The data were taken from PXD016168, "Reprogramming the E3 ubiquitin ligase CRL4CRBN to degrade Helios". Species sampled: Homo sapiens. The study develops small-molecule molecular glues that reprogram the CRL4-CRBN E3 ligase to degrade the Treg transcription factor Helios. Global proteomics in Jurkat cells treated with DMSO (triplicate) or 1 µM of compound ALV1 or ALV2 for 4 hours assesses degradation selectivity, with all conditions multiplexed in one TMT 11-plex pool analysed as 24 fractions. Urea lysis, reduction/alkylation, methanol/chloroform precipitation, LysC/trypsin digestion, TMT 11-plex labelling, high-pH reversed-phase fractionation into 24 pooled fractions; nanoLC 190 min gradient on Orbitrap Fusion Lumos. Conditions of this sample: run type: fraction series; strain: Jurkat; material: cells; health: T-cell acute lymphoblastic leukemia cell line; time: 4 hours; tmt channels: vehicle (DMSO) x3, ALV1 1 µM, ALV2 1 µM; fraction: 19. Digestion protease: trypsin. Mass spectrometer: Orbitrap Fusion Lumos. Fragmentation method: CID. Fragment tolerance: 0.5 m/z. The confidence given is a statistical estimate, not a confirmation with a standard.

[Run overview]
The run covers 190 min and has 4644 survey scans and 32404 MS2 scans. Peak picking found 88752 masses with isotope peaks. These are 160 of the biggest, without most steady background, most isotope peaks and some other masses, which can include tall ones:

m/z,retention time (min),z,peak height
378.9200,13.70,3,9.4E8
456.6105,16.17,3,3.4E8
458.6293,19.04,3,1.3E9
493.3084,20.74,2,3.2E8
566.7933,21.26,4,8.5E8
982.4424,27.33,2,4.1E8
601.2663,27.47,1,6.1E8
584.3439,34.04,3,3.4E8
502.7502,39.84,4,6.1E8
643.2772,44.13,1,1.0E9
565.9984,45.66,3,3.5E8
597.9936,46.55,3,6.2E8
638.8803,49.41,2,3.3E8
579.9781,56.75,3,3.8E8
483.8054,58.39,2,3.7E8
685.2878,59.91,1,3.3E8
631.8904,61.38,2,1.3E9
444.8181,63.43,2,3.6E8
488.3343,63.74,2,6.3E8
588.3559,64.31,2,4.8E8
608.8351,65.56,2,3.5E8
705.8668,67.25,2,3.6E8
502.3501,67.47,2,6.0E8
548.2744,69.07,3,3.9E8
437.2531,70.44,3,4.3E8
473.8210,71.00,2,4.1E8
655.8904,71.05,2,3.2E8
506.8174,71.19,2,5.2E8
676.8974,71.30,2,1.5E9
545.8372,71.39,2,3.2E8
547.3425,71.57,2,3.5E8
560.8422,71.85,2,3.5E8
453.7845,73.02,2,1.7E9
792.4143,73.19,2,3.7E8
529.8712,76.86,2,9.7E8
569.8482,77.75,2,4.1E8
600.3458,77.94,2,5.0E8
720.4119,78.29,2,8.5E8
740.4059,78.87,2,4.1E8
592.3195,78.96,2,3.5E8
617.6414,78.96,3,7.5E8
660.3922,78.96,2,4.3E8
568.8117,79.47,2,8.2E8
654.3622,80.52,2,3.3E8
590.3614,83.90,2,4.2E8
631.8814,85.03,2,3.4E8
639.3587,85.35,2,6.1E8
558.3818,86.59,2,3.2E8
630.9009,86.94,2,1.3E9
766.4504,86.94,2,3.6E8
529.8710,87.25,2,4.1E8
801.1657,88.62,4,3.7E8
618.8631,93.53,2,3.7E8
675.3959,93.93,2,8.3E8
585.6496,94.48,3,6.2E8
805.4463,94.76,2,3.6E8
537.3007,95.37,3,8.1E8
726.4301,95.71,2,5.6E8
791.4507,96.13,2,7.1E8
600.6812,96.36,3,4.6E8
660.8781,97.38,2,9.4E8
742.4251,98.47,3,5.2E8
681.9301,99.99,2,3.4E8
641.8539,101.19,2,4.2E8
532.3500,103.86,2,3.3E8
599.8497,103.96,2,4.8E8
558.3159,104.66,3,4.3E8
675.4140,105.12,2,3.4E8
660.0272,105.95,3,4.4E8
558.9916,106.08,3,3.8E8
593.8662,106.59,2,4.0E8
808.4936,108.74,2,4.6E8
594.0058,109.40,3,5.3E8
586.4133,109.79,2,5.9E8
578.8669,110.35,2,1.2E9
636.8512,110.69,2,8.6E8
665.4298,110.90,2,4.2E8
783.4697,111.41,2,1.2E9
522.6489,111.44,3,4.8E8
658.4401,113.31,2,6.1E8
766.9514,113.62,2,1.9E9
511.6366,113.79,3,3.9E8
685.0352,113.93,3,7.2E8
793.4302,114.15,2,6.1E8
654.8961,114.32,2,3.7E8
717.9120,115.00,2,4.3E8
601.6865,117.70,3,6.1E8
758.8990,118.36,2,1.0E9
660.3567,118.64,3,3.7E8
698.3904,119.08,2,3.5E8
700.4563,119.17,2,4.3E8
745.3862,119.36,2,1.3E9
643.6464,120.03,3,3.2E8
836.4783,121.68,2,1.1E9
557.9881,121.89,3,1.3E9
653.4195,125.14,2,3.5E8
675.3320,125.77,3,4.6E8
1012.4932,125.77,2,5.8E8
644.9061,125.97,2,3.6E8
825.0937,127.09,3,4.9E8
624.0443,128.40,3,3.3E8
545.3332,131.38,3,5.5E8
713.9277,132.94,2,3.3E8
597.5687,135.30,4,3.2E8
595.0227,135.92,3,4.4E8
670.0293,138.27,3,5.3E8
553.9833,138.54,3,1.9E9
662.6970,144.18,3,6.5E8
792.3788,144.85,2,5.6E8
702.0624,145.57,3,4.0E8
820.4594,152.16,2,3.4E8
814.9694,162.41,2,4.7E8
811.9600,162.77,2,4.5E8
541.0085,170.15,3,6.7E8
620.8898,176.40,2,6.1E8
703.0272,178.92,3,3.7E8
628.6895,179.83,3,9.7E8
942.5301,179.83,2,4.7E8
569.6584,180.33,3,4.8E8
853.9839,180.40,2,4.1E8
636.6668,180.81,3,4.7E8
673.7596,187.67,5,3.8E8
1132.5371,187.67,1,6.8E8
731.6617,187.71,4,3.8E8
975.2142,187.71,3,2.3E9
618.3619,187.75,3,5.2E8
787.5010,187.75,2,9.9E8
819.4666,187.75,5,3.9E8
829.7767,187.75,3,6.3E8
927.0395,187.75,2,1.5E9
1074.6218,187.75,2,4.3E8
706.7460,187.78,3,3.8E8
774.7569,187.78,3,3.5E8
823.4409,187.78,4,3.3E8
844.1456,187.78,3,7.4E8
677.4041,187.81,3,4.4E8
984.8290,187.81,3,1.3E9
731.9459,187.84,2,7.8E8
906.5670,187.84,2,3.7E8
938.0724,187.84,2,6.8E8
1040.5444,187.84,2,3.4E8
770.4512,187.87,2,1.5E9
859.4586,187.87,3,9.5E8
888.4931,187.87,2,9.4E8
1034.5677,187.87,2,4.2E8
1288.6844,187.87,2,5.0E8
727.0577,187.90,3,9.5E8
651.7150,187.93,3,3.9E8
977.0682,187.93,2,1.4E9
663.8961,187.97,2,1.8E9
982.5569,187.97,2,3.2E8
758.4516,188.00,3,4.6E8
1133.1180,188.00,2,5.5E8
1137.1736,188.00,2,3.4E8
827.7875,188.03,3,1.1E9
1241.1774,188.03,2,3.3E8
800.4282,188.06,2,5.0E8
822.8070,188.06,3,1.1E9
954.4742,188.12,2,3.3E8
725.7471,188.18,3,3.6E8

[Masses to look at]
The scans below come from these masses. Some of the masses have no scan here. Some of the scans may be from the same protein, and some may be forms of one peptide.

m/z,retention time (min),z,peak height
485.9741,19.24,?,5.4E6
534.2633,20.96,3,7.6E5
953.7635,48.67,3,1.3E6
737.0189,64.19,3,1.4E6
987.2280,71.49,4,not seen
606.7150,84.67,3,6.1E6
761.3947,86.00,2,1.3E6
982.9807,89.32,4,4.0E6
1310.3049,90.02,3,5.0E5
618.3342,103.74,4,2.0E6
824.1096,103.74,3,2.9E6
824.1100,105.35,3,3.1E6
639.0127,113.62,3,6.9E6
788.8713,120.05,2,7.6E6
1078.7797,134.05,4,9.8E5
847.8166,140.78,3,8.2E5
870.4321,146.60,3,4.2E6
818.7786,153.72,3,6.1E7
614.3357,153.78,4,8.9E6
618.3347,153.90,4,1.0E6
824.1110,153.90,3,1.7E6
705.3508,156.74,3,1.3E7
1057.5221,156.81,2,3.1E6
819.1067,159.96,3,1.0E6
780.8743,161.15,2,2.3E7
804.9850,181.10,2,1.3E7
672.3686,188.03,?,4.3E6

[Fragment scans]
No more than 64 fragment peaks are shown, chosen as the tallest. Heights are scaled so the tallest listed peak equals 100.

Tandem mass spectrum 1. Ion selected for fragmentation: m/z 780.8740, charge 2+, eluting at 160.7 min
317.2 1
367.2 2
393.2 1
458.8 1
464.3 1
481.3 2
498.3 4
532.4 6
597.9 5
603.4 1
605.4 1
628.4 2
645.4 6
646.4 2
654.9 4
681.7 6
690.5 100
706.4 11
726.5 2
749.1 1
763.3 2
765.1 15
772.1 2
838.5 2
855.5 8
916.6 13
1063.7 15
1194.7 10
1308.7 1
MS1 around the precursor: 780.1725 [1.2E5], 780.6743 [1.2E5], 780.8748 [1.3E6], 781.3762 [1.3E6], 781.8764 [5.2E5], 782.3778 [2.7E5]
Fragment annotation: 367.2 = y3; 498.3 = y4; 605.4 = b3; 645.4 = y5; 646.4 = y5 isotope; 706.4 = b4; 855.5 = y7; 916.6 = b6; 1063.7 = b7; 1194.7 = b8; 1308.7 = b9
Top hit: [TMT6plex]-SQC[Carbamidomethyl]TPLFMNAY
Estimated probability: 0.99
Protein: Methylthioribulose-1-phosphate dehydratase (APIP, Q96GX9)

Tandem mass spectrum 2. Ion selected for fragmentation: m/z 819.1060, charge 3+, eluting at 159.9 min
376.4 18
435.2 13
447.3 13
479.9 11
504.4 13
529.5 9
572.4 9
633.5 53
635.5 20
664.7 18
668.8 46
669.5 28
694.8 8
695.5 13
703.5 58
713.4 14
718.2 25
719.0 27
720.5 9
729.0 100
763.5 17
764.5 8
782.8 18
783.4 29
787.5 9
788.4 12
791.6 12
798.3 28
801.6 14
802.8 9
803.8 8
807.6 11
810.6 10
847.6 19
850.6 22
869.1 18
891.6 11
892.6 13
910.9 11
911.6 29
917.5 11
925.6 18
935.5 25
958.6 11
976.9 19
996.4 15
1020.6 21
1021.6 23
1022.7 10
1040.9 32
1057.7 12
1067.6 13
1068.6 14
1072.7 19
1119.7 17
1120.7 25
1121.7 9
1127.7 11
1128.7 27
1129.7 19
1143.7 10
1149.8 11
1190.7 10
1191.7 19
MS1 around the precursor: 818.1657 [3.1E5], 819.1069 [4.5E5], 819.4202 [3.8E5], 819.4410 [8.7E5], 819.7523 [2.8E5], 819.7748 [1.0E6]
Fragment annotation: 376.4 = y1; 504.4 = y2; 633.5 = b10++; 635.5 = y3; 664.7 = y9++; 668.8 = b11++; 763.5 = y4; 764.5 = y4 isotope; 891.6 = y5; 958.6 = b7; 1020.6 = y6; 1040.9 = b17++; 1057.7 = b8; 1119.7 = y7; 1128.7 = b9; 1129.7 = b9 isotope; 1190.7 = y8
Top hit: [TMT6plex]-Q[Deamidated]EQVTAAVAHAVEQQMQK[TMT6plex]
Estimated probability: 0.50
Other candidates: [TMT6plex]-QEQ[Deamidated]VTAAVAHAVEQQMQK[TMT6plex] (prob. 0.45)
The site of the modification is ambiguous.
Protein: Calcium homeostasis endoplasmic reticulum protein (CHERP, Q8IWX8)

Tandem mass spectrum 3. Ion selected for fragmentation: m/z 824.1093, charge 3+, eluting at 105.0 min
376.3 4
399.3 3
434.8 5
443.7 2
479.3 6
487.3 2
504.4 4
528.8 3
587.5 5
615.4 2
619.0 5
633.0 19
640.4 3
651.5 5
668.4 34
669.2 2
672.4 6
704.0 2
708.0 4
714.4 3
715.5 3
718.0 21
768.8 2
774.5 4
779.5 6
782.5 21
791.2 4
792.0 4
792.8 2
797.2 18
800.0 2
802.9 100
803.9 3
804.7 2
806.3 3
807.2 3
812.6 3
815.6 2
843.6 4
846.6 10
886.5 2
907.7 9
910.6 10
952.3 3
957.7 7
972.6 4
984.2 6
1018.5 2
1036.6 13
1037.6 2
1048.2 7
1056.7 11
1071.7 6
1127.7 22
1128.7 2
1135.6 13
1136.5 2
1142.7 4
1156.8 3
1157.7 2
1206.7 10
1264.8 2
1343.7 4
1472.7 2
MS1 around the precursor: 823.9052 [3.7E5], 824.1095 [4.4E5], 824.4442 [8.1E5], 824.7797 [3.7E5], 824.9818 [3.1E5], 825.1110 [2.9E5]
Fragment annotation: 376.3 = y1; 487.3 = b2; 504.4 = y2; 587.5 = a3; 615.4 = b3; 633.0 = b10++; 651.5 = y3; 668.4 = b11++; 672.4 = y9++; 708.0 = y10++; 714.4 = b4; 718.0 = b12++; 779.5 = y4; 782.5 = b13++; 815.6 = b5; 846.6 = b14++; 886.5 = b6; 907.7 = y5; 910.6 = b15++; 957.7 = b7; 1036.6 = y6; 1037.6 = y6 isotope; 1056.7 = b8; 1127.7 = b9; 1128.7 = b9 isotope; 1135.6 = y7; 1136.5 = y7 isotope; 1206.7 = y8; 1264.8 = b10; 1343.7 = y9
Top hit: [TMT6plex]-QEQVTAAVAHAVEQQM[Oxidation]QK[TMT6plex]
Estimated probability: 0.99
Protein: Calcium homeostasis endoplasmic reticulum protein (CHERP, Q8IWX8)

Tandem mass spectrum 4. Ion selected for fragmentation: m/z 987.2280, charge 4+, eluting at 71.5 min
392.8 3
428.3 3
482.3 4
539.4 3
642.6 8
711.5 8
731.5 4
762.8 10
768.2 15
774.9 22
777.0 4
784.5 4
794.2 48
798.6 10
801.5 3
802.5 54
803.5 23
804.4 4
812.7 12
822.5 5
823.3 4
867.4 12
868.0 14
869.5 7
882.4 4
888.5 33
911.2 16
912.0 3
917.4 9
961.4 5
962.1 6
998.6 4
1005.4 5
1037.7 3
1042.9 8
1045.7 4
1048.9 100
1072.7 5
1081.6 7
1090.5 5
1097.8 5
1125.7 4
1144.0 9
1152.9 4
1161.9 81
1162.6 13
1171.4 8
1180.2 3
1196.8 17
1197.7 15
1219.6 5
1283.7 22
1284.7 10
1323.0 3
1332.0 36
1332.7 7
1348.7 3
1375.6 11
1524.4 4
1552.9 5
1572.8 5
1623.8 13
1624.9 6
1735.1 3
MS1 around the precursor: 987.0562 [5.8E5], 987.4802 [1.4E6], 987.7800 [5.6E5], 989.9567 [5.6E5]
Fragment annotation: nothing assigned
Top hit: unassigned

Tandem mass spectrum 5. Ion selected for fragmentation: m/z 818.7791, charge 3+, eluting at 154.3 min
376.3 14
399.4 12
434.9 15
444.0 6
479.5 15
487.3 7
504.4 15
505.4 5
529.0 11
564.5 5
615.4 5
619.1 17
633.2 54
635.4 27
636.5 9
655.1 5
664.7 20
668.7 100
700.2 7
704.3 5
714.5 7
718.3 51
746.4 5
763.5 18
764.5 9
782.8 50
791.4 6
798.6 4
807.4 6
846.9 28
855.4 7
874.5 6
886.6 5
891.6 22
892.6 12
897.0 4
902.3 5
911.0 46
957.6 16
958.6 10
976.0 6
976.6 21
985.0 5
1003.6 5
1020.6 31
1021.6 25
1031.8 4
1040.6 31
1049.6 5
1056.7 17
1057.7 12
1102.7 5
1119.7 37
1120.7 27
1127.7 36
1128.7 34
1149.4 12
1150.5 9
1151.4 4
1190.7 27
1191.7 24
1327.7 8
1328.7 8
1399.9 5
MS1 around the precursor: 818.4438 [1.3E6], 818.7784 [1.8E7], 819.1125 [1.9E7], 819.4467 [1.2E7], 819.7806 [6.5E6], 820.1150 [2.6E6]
Compared with scan 3, this peptide measures about 15.99 Da lighter. The peaks in common include scan 3's b10++, b11++, b12++, b13++, b14++, b15++, y1 and y2. Shifted by that mass: that scan's y3 to 635.4, y4 to 763.5, y5 to 891.6, y6 to 1020.6, y7 to 1119.7.
Fragment annotation: 376.3 = y1; 479.5 = b7++; 487.3 = b2; 504.4 = y2; 505.4 = y2 isotope; 529.0 = b8++; 564.5 = b9++; 615.4 = b3; 633.2 = b10++; 635.4 = y3; 636.5 = y3 isotope; 664.7 = y9++; 668.7 = b11++; 714.5 = b4; 718.3 = b12++; 763.5 = y4; 764.5 = y4 isotope; 782.8 = b13++; 846.9 = b14++; 874.5 = y5-NH3; 886.6 = b6; 891.6 = y5; 892.6 = y5 isotope; 911.0 = b15++; 957.6 = b7; 958.6 = b7 isotope; 1003.6 = y6-NH3; 1020.6 = y6; 1021.6 = y6 isotope; 1056.7 = b8; 1057.7 = b8 isotope; 1102.7 = y7-NH3; 1119.7 = y7; 1120.7 = y7 isotope; 1127.7 = b9; 1190.7 = y8; 1191.7 = y8 isotope; 1327.7 = y9; 1328.7 = y9 isotope
Top hit: [TMT6plex]-QEQVTAAVAHAVEQQMQK[TMT6plex]
Estimated probability: 0.99
Protein: Calcium homeostasis endoplasmic reticulum protein (CHERP, Q8IWX8)

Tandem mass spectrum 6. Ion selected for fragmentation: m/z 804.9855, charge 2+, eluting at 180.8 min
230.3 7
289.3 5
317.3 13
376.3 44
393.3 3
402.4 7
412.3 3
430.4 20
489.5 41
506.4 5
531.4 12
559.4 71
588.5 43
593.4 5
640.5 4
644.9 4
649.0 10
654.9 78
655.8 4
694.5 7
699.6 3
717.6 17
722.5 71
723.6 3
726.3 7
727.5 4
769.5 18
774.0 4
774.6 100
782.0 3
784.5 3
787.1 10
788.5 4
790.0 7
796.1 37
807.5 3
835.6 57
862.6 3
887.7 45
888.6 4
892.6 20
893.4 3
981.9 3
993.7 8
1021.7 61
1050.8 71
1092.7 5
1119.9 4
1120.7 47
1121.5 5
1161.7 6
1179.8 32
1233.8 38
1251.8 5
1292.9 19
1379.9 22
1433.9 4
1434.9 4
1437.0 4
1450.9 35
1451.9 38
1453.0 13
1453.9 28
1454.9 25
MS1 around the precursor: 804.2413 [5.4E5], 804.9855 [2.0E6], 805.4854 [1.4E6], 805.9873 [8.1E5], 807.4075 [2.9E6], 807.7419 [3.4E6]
Fragment annotation: 289.3 = a1; 317.3 = b1; 376.3 = y1; 402.4 = a2; 412.3 = b2-H2O; 430.4 = b2; 489.5 = y2; 531.4 = a3; 559.4 = b3; 588.5 = y3; 694.5 = a4; 699.6 = y4-H2O; 717.6 = y4; 722.5 = b4; 723.6 = b4 isotope; 774.6 = y5; 796.1 = p-H2O++; 807.5 = a5; 835.6 = b5; 887.7 = y6; 888.6 = y6 isotope; 892.6 = b6; 893.4 = b6 isotope; 993.7 = a7; 1021.7 = b7; 1050.8 = y7; 1092.7 = a8; 1120.7 = b8; 1161.7 = y8-H2O; 1179.8 = y8; 1233.8 = b9; 1292.9 = y9
Top hit: [TMT6plex]-SLEYLGEVLK[TMT6plex]
Estimated probability: 0.99
Protein: Protein MMS22-like (MMS22L, Q6ZRQ5)

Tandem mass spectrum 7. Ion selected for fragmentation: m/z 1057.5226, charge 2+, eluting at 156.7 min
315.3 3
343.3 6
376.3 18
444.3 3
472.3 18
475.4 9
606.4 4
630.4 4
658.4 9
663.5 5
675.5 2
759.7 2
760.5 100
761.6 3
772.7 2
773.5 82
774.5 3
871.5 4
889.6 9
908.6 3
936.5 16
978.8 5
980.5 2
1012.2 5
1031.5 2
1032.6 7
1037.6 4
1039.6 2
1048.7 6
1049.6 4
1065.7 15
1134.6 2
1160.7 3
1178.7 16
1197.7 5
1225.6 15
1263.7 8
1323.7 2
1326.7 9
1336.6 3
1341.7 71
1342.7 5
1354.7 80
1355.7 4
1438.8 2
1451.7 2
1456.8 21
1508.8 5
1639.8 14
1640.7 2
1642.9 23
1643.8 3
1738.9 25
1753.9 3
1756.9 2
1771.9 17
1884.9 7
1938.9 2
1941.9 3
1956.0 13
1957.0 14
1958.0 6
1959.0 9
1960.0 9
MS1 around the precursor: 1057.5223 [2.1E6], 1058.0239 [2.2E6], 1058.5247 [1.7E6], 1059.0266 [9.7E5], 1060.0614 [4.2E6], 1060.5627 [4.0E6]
Fragment annotation: 315.3 = a1; 343.3 = b1; 376.3 = y1; 444.3 = a2; 472.3 = b2; 475.4 = y2; 606.4 = y3; 630.4 = a3; 658.4 = b3; 663.5 = y4; 760.5 = y5; 761.6 = y5 isotope; 773.5 = b4; 774.5 = b4 isotope; 871.5 = y6-H2O; 889.6 = y6; 908.6 = a5; 936.5 = b5; 1032.6 = y7-NH3; 1037.6 = a6; 1065.7 = b6; 1160.7 = y8-H2O; 1178.7 = y8; 1197.7 = a7; 1225.6 = b7; 1323.7 = y9-H2O; 1326.7 = a8; 1336.6 = b8-H2O; 1341.7 = y9; 1342.7 = y9 isotope; 1354.7 = b8; 1355.7 = b8 isotope; 1438.8 = y10-H2O; 1451.7 = b9; 1456.8 = y10; 1508.8 = b10; 1639.8 = b11; 1640.7 = b11 isotope; 1642.9 = y11; 1643.8 = y11 isotope; 1738.9 = b12; 1753.9 = y12-H2O; 1771.9 = y12
Top hit: [TMT6plex]-IEWDYEC[Carbamidomethyl]EPGMVK[TMT6plex]
Estimated probability: 0.99
Protein: Kinetochore protein Spc24 (SPC24, Q8NBT2)

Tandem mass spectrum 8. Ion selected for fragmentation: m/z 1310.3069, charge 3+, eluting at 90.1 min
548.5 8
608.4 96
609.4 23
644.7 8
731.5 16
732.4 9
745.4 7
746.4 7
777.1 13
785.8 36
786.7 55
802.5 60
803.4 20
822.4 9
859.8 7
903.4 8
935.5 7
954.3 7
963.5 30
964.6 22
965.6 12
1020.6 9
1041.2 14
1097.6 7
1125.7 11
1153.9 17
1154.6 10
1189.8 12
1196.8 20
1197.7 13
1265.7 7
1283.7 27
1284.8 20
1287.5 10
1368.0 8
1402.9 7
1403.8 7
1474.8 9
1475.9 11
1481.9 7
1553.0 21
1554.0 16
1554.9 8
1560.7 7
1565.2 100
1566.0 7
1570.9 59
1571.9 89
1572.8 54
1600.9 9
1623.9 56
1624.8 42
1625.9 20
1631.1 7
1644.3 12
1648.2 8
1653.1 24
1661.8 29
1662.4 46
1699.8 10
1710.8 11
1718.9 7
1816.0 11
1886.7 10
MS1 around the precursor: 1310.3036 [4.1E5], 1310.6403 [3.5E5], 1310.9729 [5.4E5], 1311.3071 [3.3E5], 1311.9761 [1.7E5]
Fragment annotation: 608.4 = y6; 609.4 = y6 isotope; 731.5 = b6; 732.4 = b6 isotope; 745.4 = y7; 777.1 = b15++ or y16-H2O++; 802.5 = b7; 803.4 = b7 isotope; 859.8 = y17++; 963.5 = y9; 964.6 = y9 isotope; 1020.6 = y10; 1125.7 = b10; 1153.9 = y23++; 1196.8 = b11; 1197.7 = b11 isotope; 1265.7 = b12-H2O; 1283.7 = b12; 1284.8 = b12 isotope; 1474.8 = b30-H2O++; 1481.9 = b14; 1553.0 = b15; 1554.0 = b15 isotope; 1570.9 = y16; 1623.9 = b16; 1624.8 = b16 isotope; 1661.8 = b33++; 1699.8 = y17-H2O
Top hit: [TMT6plex]-AGQGTSAPPEASPTAAPESSTSFPPAPTSGMSHPPPAAR
Estimated probability: 0.90
Protein: UV excision repair protein RAD23 homolog A (RAD23A, P54725)

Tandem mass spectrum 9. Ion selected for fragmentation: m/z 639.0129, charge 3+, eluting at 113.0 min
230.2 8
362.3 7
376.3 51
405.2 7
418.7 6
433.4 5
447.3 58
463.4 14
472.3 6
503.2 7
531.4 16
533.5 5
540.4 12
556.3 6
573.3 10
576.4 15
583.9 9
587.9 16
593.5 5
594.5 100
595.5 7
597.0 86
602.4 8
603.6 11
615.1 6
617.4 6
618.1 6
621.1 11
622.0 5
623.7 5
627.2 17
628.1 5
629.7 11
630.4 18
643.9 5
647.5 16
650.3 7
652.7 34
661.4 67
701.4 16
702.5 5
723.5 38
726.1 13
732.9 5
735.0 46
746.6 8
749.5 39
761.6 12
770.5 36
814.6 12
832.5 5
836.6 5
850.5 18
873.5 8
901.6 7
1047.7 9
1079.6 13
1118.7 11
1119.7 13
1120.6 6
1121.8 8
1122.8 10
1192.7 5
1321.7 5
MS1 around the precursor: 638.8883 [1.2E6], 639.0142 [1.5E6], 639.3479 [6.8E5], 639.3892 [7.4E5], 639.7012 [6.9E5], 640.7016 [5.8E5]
Fragment annotation: 362.3 = y4++; 376.3 = y1; 418.7 = y5++; 447.3 = y2; 503.2 = b2-H2O; 531.4 = b7-H2O++; 533.5 = y7++; 540.4 = b7++; 576.4 = y3-H2O; 583.9 = y8++; 587.9 = b8-H2O++; 594.5 = y3; 595.5 = y3 isotope; 597.0 = b8++; 650.3 = b3; 661.4 = b9++; 723.5 = y4; 726.1 = b10-H2O++; 735.0 = b10++; 749.5 = b4; 761.6 = b11-H2O++; 770.5 = b11++; 832.5 = b5-H2O; 836.6 = y5; 850.5 = b5; 1079.6 = b7; 1192.7 = b8; 1321.7 = b9
Top hit: [TMT6plex]-YQEVTNN[Deamidated]LEFAK[TMT6plex]
Estimated probability: 0.50
Other candidates: [TMT6plex]-YQEVTN[Deamidated]NLEFAK[TMT6plex] (prob. 0.45)
The site of the modification is ambiguous.
Protein: Caprin-1 (CAPRIN1, Q14444)

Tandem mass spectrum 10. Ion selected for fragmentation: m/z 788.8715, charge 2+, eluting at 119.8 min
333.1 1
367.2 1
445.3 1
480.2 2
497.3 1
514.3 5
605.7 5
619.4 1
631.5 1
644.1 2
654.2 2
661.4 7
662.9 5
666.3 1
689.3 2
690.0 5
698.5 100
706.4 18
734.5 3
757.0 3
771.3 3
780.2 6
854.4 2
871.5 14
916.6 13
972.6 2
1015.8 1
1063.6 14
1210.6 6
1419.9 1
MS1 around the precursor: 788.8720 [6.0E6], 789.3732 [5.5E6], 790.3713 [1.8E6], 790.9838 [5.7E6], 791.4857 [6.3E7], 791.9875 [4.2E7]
Compared with scan 1, this peptide measures about 15.99 Da heavier. Recurring here: that scan's b4, b6, b7 and y3. Shifted by that mass: scan 1's b8 to 1210.6, y4 to 514.3, y5 to 661.4, y7 to 871.5.
Fragment annotation: 367.2 = y3; 497.3 = y4-NH3; 514.3 = y4; 661.4 = y5; 689.3 = b4-NH3; 706.4 = b4; 780.2 = p-H2O++; 871.5 = y7; 916.6 = b6; 1063.6 = b7; 1210.6 = b8
Top hit: [TMT6plex]-SQC[Carbamidomethyl]TPLFM[Oxidation]NAY
Estimated probability: 0.99
Protein: Methylthioribulose-1-phosphate dehydratase (APIP, Q96GX9)

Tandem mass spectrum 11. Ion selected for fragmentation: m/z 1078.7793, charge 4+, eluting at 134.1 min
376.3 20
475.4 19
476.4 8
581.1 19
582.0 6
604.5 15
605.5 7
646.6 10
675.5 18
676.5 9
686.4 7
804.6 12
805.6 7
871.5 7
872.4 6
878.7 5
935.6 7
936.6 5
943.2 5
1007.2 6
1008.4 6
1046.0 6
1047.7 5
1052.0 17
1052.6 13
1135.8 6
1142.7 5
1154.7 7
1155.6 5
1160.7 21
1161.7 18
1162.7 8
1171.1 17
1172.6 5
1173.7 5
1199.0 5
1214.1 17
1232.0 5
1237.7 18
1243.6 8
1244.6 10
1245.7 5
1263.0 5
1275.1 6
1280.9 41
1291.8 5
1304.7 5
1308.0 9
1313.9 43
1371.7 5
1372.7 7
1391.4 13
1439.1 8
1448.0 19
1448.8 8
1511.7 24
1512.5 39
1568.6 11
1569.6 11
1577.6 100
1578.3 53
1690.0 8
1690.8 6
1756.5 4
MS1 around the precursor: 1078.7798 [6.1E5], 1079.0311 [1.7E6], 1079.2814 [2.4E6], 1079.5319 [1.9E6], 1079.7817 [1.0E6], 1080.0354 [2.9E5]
Fragment annotation: 376.3 = y1; 475.4 = y2; 476.4 = y2 isotope; 581.1 = y8++; 604.5 = y3; 605.5 = y3 isotope; 646.6 = y9++; 675.5 = y4; 676.5 = y4 isotope; 686.4 = b12++; 804.6 = y5; 805.6 = y5 isotope; 871.5 = b7; 935.6 = y6; 1154.7 = b10-H2O; 1160.7 = y8; 1161.7 = y8 isotope; 1172.6 = b10; 1243.6 = b11; 1291.8 = y9; 1371.7 = b12; 1511.7 = b25++
Top hit: TQHEEFVTSLAQQQQQQQQQQQQLQMPQMEAEVK[TMT6plex]
Estimated probability: 0.90
Protein: Calcium homeostasis endoplasmic reticulum protein (CHERP, Q8IWX8)

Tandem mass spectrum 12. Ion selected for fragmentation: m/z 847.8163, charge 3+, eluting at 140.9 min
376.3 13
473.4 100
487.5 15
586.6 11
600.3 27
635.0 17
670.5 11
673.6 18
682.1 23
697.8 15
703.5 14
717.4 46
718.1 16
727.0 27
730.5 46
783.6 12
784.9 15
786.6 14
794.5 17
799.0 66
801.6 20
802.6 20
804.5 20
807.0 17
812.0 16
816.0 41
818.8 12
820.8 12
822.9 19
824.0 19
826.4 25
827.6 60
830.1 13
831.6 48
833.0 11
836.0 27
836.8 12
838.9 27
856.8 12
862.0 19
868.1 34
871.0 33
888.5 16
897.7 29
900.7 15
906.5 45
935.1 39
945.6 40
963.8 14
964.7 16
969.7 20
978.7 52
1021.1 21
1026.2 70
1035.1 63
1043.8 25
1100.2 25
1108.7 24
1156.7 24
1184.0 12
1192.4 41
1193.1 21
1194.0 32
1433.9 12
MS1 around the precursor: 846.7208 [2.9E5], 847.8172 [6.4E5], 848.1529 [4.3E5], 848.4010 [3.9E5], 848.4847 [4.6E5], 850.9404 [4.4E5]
Fragment annotation: 376.3 = y1; 473.4 = y2; 487.5 = b4++; 586.6 = y3; 600.3 = b6++; 673.6 = y4; 682.1 = b7++; 717.4 = b8++; 730.5 = y5; 783.6 = y6-H2O; 784.9 = y13++; 799.0 = b9++; 801.6 = y6; 827.6 = b10++; 862.0 = b11-H2O++; 871.0 = b11++; 888.5 = y7; 897.7 = b12-H2O++; 906.5 = b12++; 935.1 = b13++; 945.6 = y8; 963.8 = y14++; 969.7 = b14-H2O++; 978.7 = b14++; 1026.2 = b15-H2O++; 1035.1 = b15++; 1043.8 = y15++; 1100.2 = y16++; 1108.7 = y9; 1433.9 = b8
Top hit: [TMT6plex]-LLC[Carbamidomethyl]K[TMT6plex]PEYAYGSAGSLPK[TMT6plex]
Estimated probability: 0.99
Protein: Peptidyl-prolyl cis-trans isomerase FKBP5 (FKBP5, Q13451)

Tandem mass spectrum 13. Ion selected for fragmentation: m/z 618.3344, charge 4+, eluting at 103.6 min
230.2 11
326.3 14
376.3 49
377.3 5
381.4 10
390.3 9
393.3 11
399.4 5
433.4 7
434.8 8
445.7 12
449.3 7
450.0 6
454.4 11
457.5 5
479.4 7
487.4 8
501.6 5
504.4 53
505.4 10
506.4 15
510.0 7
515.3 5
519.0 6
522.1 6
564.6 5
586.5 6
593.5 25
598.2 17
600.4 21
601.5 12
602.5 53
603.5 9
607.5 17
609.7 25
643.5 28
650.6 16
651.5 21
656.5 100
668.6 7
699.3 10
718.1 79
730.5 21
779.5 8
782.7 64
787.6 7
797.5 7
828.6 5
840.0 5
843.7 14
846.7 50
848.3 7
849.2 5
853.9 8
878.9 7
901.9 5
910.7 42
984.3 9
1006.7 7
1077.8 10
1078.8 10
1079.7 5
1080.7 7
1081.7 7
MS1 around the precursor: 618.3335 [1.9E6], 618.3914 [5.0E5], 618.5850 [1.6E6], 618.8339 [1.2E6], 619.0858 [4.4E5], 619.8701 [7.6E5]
The same neutral mass as scan 3, in a different charge state. Shared peaks include scan 3's b12++, b13++, b14++, b15++, y1, y2, y3 and y4.
Fragment annotation: 326.3 = y3++; 376.3 = y1; 377.3 = y1 isotope; 390.3 = y4++; 454.4 = y5++; 504.4 = y2; 505.4 = y2 isotope; 519.0 = y6++; 564.6 = b9++; 651.5 = y3; 668.6 = b11++; 718.1 = b12++; 779.5 = y4; 782.7 = b13++; 787.6 = a5; 797.5 = b5-H2O; 828.6 = y13++; 846.7 = b14++; 878.9 = y14++; 910.7 = b15++
Top hit: [TMT6plex]-QEQVTAAVAHAVEQQM[Oxidation]QK[TMT6plex]
Estimated probability: 0.99
Protein: Calcium homeostasis endoplasmic reticulum protein (CHERP, Q8IWX8)

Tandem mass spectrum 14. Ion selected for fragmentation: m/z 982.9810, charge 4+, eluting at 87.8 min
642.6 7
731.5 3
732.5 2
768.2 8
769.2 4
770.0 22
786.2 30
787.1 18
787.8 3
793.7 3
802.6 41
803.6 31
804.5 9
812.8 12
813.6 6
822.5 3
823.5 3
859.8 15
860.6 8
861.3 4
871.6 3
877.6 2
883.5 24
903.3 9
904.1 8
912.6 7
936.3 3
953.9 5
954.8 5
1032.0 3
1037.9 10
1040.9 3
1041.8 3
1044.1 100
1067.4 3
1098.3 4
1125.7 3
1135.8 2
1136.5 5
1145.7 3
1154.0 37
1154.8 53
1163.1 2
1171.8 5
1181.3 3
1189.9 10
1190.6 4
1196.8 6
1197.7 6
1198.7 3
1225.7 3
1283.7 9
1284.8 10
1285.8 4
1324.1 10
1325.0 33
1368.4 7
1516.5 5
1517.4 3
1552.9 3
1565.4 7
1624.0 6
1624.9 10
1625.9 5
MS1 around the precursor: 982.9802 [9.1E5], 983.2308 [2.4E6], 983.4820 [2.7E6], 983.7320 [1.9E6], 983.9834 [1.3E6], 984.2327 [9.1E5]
The same neutral mass as scan 8, in a different charge state, but 2 min earlier. Shared peaks include that scan's b6, b7, b10, b11, b12, b16, y17++ and y23++.
Fragment annotation: 731.5 = b6; 786.2 = y16++; 802.6 = b7; 859.8 = y17++; 903.3 = y18++; 1125.7 = b10; 1154.0 = y23++; 1190.6 = y12-H2O; 1196.8 = b11; 1283.7 = b12; 1324.1 = y27++; 1624.0 = b16
Top hit: [TMT6plex]-AGQGTSAPPEASPTAAPESSTSFPPAPTSGMSHPPPAAR
Estimated probability: 0.90
Protein: UV excision repair protein RAD23 homolog A (RAD23A, P54725)

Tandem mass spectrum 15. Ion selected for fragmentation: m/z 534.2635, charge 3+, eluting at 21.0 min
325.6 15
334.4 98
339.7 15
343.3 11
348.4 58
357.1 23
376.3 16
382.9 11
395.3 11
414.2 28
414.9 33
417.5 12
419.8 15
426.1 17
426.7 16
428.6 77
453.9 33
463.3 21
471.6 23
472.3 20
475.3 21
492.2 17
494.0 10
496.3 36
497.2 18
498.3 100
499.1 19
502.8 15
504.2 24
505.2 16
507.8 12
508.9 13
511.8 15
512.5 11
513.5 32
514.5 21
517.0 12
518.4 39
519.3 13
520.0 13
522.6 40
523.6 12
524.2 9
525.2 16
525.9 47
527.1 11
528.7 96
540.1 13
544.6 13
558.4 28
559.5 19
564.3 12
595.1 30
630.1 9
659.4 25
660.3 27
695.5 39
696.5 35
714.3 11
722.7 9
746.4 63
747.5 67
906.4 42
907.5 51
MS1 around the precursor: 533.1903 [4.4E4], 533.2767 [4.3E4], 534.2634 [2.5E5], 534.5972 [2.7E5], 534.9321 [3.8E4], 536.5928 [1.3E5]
Fragment annotation: 343.3 = b1; 348.4 = b4++; 395.3 = y3; 428.6 = b5++; 453.9 = y7++; 496.3 = y4; 522.6 = y8++; 528.7 = p-H2O+++; 558.4 = b3; 630.1 = y10++; 659.4 = y5; 695.5 = b4; 746.4 = y6; 906.4 = y7
Top hit: [TMT6plex]-IQSHC[Carbamidomethyl]SYTYGR
Estimated probability: 0.99
Protein: Unconventional myosin-IXb (MYO9B, Q13459)

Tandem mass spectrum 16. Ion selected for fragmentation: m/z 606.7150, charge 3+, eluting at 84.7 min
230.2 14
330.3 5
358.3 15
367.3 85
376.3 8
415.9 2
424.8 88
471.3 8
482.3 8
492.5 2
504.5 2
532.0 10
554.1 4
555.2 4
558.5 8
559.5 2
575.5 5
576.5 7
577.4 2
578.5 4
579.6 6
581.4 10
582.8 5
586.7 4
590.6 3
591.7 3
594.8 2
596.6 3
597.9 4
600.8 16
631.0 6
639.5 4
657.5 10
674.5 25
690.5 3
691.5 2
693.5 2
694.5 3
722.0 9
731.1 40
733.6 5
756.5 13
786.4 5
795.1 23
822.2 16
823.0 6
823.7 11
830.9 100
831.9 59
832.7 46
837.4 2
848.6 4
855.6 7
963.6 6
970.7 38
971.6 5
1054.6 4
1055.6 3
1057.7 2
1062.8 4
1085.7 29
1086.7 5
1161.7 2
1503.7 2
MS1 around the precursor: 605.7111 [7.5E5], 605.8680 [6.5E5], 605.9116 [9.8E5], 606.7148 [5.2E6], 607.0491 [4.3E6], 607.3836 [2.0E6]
Fragment annotation: 330.3 = a1; 358.3 = b1; 367.3 = y2++; 376.3 = y1; 424.8 = y3++; 471.3 = b2; 482.3 = y4++ or y9-NH3+++; 532.0 = y5++; 558.5 = b3; 559.5 = b3 isotope; 581.4 = y6++; 600.8 = p-H2O+++; 631.0 = y7++; 639.5 = b4-H2O; 657.5 = b4; 674.5 = y8++; 722.0 = b9++ or y9-H2O++; 731.1 = y9++; 733.6 = y2; 756.5 = b5; 848.6 = y3; 855.6 = b6; 963.6 = y4; 970.7 = b7; 971.6 = b7 isotope; 1062.8 = y5; 1085.7 = b8; 1086.7 = b8 isotope; 1161.7 = y6
Top hit: [TMT6plex]-QLSVVVDDK[TMT6plex]K[TMT6plex]
Estimated probability: 0.99
Protein: DNA (cytosine-5)-methyltransferase 1 (DNMT1, P26358)

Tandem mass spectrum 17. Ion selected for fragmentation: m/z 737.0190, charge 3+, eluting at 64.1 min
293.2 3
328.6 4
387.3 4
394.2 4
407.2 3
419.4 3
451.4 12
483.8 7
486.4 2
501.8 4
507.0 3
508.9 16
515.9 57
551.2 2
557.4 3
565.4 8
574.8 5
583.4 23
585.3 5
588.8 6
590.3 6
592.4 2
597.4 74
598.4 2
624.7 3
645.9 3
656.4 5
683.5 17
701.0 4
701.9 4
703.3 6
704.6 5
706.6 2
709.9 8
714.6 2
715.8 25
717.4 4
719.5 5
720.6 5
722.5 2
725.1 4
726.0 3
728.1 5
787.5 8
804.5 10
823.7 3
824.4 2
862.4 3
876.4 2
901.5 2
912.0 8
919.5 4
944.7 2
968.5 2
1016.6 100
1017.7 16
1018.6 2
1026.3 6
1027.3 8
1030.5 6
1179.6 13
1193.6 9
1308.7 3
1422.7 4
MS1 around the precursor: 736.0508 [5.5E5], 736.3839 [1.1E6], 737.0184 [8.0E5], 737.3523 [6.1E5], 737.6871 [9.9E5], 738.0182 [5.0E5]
Fragment annotation: 293.2 = b3++; 387.3 = y3; 451.4 = b6++ or y8-H2O++; 486.4 = y4; 508.9 = y9++; 515.9 = b7++; 585.3 = b3; 590.3 = y10++; 597.4 = b8++; 656.4 = b4; 804.5 = y7; 862.4 = b13++; 912.0 = b14++; 919.5 = y8; 1016.6 = y9; 1017.7 = y9 isotope; 1030.5 = b7; 1179.6 = y10; 1193.6 = b8; 1308.7 = y11; 1422.7 = y12
Top hit: [TMT6plex]-M[Oxidation]AHAMNEYPDSC[Carbamidomethyl]AVLVR
Estimated probability: 0.99
Protein: Methylthioribulose-1-phosphate dehydratase (APIP, Q96GX9)

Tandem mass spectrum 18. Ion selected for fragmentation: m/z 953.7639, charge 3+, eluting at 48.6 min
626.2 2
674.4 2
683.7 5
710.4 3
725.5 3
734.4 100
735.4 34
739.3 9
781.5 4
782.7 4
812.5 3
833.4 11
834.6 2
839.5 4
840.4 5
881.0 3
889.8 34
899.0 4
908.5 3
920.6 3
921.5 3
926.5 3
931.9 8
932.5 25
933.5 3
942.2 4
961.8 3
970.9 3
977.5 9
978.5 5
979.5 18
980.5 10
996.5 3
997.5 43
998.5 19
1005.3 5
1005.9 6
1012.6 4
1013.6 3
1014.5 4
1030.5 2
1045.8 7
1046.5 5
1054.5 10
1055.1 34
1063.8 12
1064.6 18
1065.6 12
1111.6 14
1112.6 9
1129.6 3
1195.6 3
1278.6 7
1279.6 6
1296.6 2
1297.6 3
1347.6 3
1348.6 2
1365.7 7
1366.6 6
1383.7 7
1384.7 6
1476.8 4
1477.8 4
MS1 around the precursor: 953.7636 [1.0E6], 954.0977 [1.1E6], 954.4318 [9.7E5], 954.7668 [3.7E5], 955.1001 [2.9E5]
Fragment annotation: 710.4 = b4; 734.4 = y8; 735.4 = y8 isotope; 739.3 = y16++; 839.5 = b5; 889.8 = b15-H2O++; 908.5 = b6-H2O; 920.6 = y10; 926.5 = b6; 931.9 = y20++; 977.5 = y11; 978.5 = y11 isotope; 979.5 = b7-H2O; 980.5 = b7-H2O isotope; 996.5 = b8-H3PO4; 997.5 = b7; 998.5 = b7 isotope; 1054.5 = b19-H2O++; 1063.8 = b19++; 1064.6 = y12; 1065.6 = y12 isotope; 1195.6 = b9; 1296.6 = b10; 1365.7 = b11-H2O; 1366.6 = b11-H2O isotope; 1383.7 = b11; 1384.7 = b11 isotope; 1476.8 = y16; 1477.8 = y16 isotope
Top hit: [TMT6plex]-S[Phospho]PSEESAPTTSPESVSGSVPSSGSSGR
Estimated probability: 0.70
Other candidates: [TMT6plex]-SPS[Phospho]EESAPTTSPESVSGSVPSSGSSGR (prob. 0.25)
The site of the modification is ambiguous.
Protein: UV excision repair protein RAD23 homolog A (RAD23A, P54725)

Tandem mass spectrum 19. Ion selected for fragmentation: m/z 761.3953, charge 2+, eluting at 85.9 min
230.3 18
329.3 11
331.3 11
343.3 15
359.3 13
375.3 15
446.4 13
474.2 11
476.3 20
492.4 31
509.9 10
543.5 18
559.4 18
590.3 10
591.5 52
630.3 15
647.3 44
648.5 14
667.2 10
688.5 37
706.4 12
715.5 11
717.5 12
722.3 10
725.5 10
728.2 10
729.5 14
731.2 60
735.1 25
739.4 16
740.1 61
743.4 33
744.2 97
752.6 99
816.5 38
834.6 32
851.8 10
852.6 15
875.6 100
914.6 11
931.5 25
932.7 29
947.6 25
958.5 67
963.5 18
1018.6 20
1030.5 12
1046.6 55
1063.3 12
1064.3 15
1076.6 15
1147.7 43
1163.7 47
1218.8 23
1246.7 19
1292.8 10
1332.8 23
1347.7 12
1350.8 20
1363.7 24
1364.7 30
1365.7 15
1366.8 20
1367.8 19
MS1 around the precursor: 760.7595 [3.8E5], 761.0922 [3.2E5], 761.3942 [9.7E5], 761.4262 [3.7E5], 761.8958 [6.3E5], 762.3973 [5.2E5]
Fragment annotation: 331.3 = a1; 359.3 = b1; 375.3 = y3; 446.4 = b2; 559.4 = b3; 688.5 = b4; 706.4 = y6; 752.6 = p-H2O++; 816.5 = b5; 834.6 = y7; 947.6 = b6; 963.5 = y8; 1018.6 = b7; 1076.6 = y9; 1147.7 = b8; 1163.7 = y10; 1218.8 = a9; 1246.7 = b9; 1347.7 = b10
Top hit: [TMT6plex]-ESLQ[Deamidated]QMAEVTR
Estimated probability: 0.98
Protein: Glucosidase 2 subunit beta (PRKCSH, P14314)

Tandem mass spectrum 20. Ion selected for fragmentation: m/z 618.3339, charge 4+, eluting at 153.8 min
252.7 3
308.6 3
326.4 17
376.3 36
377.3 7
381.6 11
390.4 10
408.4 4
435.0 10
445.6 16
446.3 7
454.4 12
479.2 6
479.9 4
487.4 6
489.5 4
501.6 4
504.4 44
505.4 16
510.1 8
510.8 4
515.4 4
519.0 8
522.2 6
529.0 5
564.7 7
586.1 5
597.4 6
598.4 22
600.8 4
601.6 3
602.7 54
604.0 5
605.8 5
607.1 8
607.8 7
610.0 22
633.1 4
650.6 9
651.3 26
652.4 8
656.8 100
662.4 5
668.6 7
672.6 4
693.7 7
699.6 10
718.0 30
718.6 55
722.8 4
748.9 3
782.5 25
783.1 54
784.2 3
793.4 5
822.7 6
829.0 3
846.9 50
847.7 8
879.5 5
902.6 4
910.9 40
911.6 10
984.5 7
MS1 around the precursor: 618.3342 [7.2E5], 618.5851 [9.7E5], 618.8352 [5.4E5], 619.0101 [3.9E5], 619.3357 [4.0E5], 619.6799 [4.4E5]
Same neutral mass as scan 3, in a different charge state, but 49 min later. Recurring here: scan 3's b12++, b13++, b14++, b15++, y1, y2, y3 and y9++.
Fragment annotation: 326.4 = y3++; 376.3 = y1; 377.3 = y1 isotope; 390.4 = y4++; 454.4 = y5++; 504.4 = y2; 505.4 = y2 isotope; 519.0 = y6++; 597.4 = b3-H2O; 598.4 = b3-NH3; 651.3 = y3; 652.4 = y3 isotope; 668.6 = b11++; 672.6 = y9++; 718.0 = b12++; 782.5 = b13++; 846.9 = b14++; 910.9 = b15++
Top hit: [TMT6plex]-QEQVTAAVAHAVEQQM[Oxidation]QK[TMT6plex]
Estimated probability: 0.99
Protein: Calcium homeostasis endoplasmic reticulum protein (CHERP, Q8IWX8)

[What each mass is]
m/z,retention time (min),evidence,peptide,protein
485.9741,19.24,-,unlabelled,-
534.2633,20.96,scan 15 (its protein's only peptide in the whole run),[TMT6plex]-IQSHC[Carbamidomethyl]SYTYGR,MYO9B (rests on one peptide)
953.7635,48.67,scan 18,[TMT6plex]-S[Phospho]PSEESAPTTSPESVSGSVPSSGSSGR (site uncertain),RAD23A
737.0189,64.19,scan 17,[TMT6plex]-M[Oxidation]AHAMNEYPDSC[Carbamidomethyl]AVLVR,APIP
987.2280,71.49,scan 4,unlabelled,-
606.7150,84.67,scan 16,[TMT6plex]-QLSVVVDDK[TMT6plex]K[TMT6plex],DNMT1
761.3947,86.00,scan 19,[TMT6plex]-ESLQ[Deamidated]QMAEVTR,PRKCSH
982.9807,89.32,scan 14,[TMT6plex]-AGQGTSAPPEASPTAAPESSTSFPPAPTSGMSHPPPAAR,RAD23A
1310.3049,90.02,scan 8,[TMT6plex]-AGQGTSAPPEASPTAAPESSTSFPPAPTSGMSHPPPAAR,RAD23A
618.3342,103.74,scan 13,[TMT6plex]-QEQVTAAVAHAVEQQM[Oxidation]QK[TMT6plex],CHERP
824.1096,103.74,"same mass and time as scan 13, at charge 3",[TMT6plex]-QEQVTAAVAHAVEQQM[Oxidation]QK[TMT6plex],CHERP
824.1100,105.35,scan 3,[TMT6plex]-QEQVTAAVAHAVEQQM[Oxidation]QK[TMT6plex],CHERP
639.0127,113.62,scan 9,[TMT6plex]-YQEVTNN[Deamidated]LEFAK[TMT6plex] (site uncertain),CAPRIN1
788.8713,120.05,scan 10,[TMT6plex]-SQC[Carbamidomethyl]TPLFM[Oxidation]NAY,APIP
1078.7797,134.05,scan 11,TQHEEFVTSLAQQQQQQQQQQQQLQMPQMEAEVK[TMT6plex],CHERP
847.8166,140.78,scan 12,[TMT6plex]-LLC[Carbamidomethyl]K[TMT6plex]PEYAYGSAGSLPK[TMT6plex],FKBP5
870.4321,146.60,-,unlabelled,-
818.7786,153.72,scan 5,[TMT6plex]-QEQVTAAVAHAVEQQMQK[TMT6plex],CHERP
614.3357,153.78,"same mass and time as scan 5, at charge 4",[TMT6plex]-QEQVTAAVAHAVEQQMQK[TMT6plex],CHERP
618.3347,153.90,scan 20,[TMT6plex]-QEQVTAAVAHAVEQQM[Oxidation]QK[TMT6plex],CHERP
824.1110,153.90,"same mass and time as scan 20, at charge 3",[TMT6plex]-QEQVTAAVAHAVEQQM[Oxidation]QK[TMT6plex],CHERP
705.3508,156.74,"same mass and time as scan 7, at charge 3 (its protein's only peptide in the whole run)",[TMT6plex]-IEWDYEC[Carbamidomethyl]EPGMVK[TMT6plex],SPC24 (rests on one peptide)
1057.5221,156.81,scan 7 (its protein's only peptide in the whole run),[TMT6plex]-IEWDYEC[Carbamidomethyl]EPGMVK[TMT6plex],SPC24 (rests on one peptide)
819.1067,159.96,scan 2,[TMT6plex]-Q[Deamidated]EQVTAAVAHAVEQQMQK[TMT6plex] (site uncertain),CHERP
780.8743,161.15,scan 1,[TMT6plex]-SQC[Carbamidomethyl]TPLFMNAY,APIP
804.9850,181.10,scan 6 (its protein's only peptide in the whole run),[TMT6plex]-SLEYLGEVLK[TMT6plex],MMS22L (rests on one peptide)
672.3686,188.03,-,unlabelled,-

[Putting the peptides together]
- Scans 1, 10 and 17: 2 peptides of Methylthioribulose-1-phosphate dehydratase (APIP, Q96GX9). These scans cover residues 95-105 and 177-193 of its 242 residues.
- Scans 2, 3, 5, 11, 13 and 20: 2 peptides of Calcium homeostasis endoplasmic reticulum protein (CHERP, Q8IWX8). These scans cover residues 128-145 and 319-352 of its 916 residues.
- Scans 8, 14 and 18: 2 peptides of UV excision repair protein RAD23 homolog A (RAD23A, P54725). These scans cover residues 81-119 and 123-149 of its 363 residues.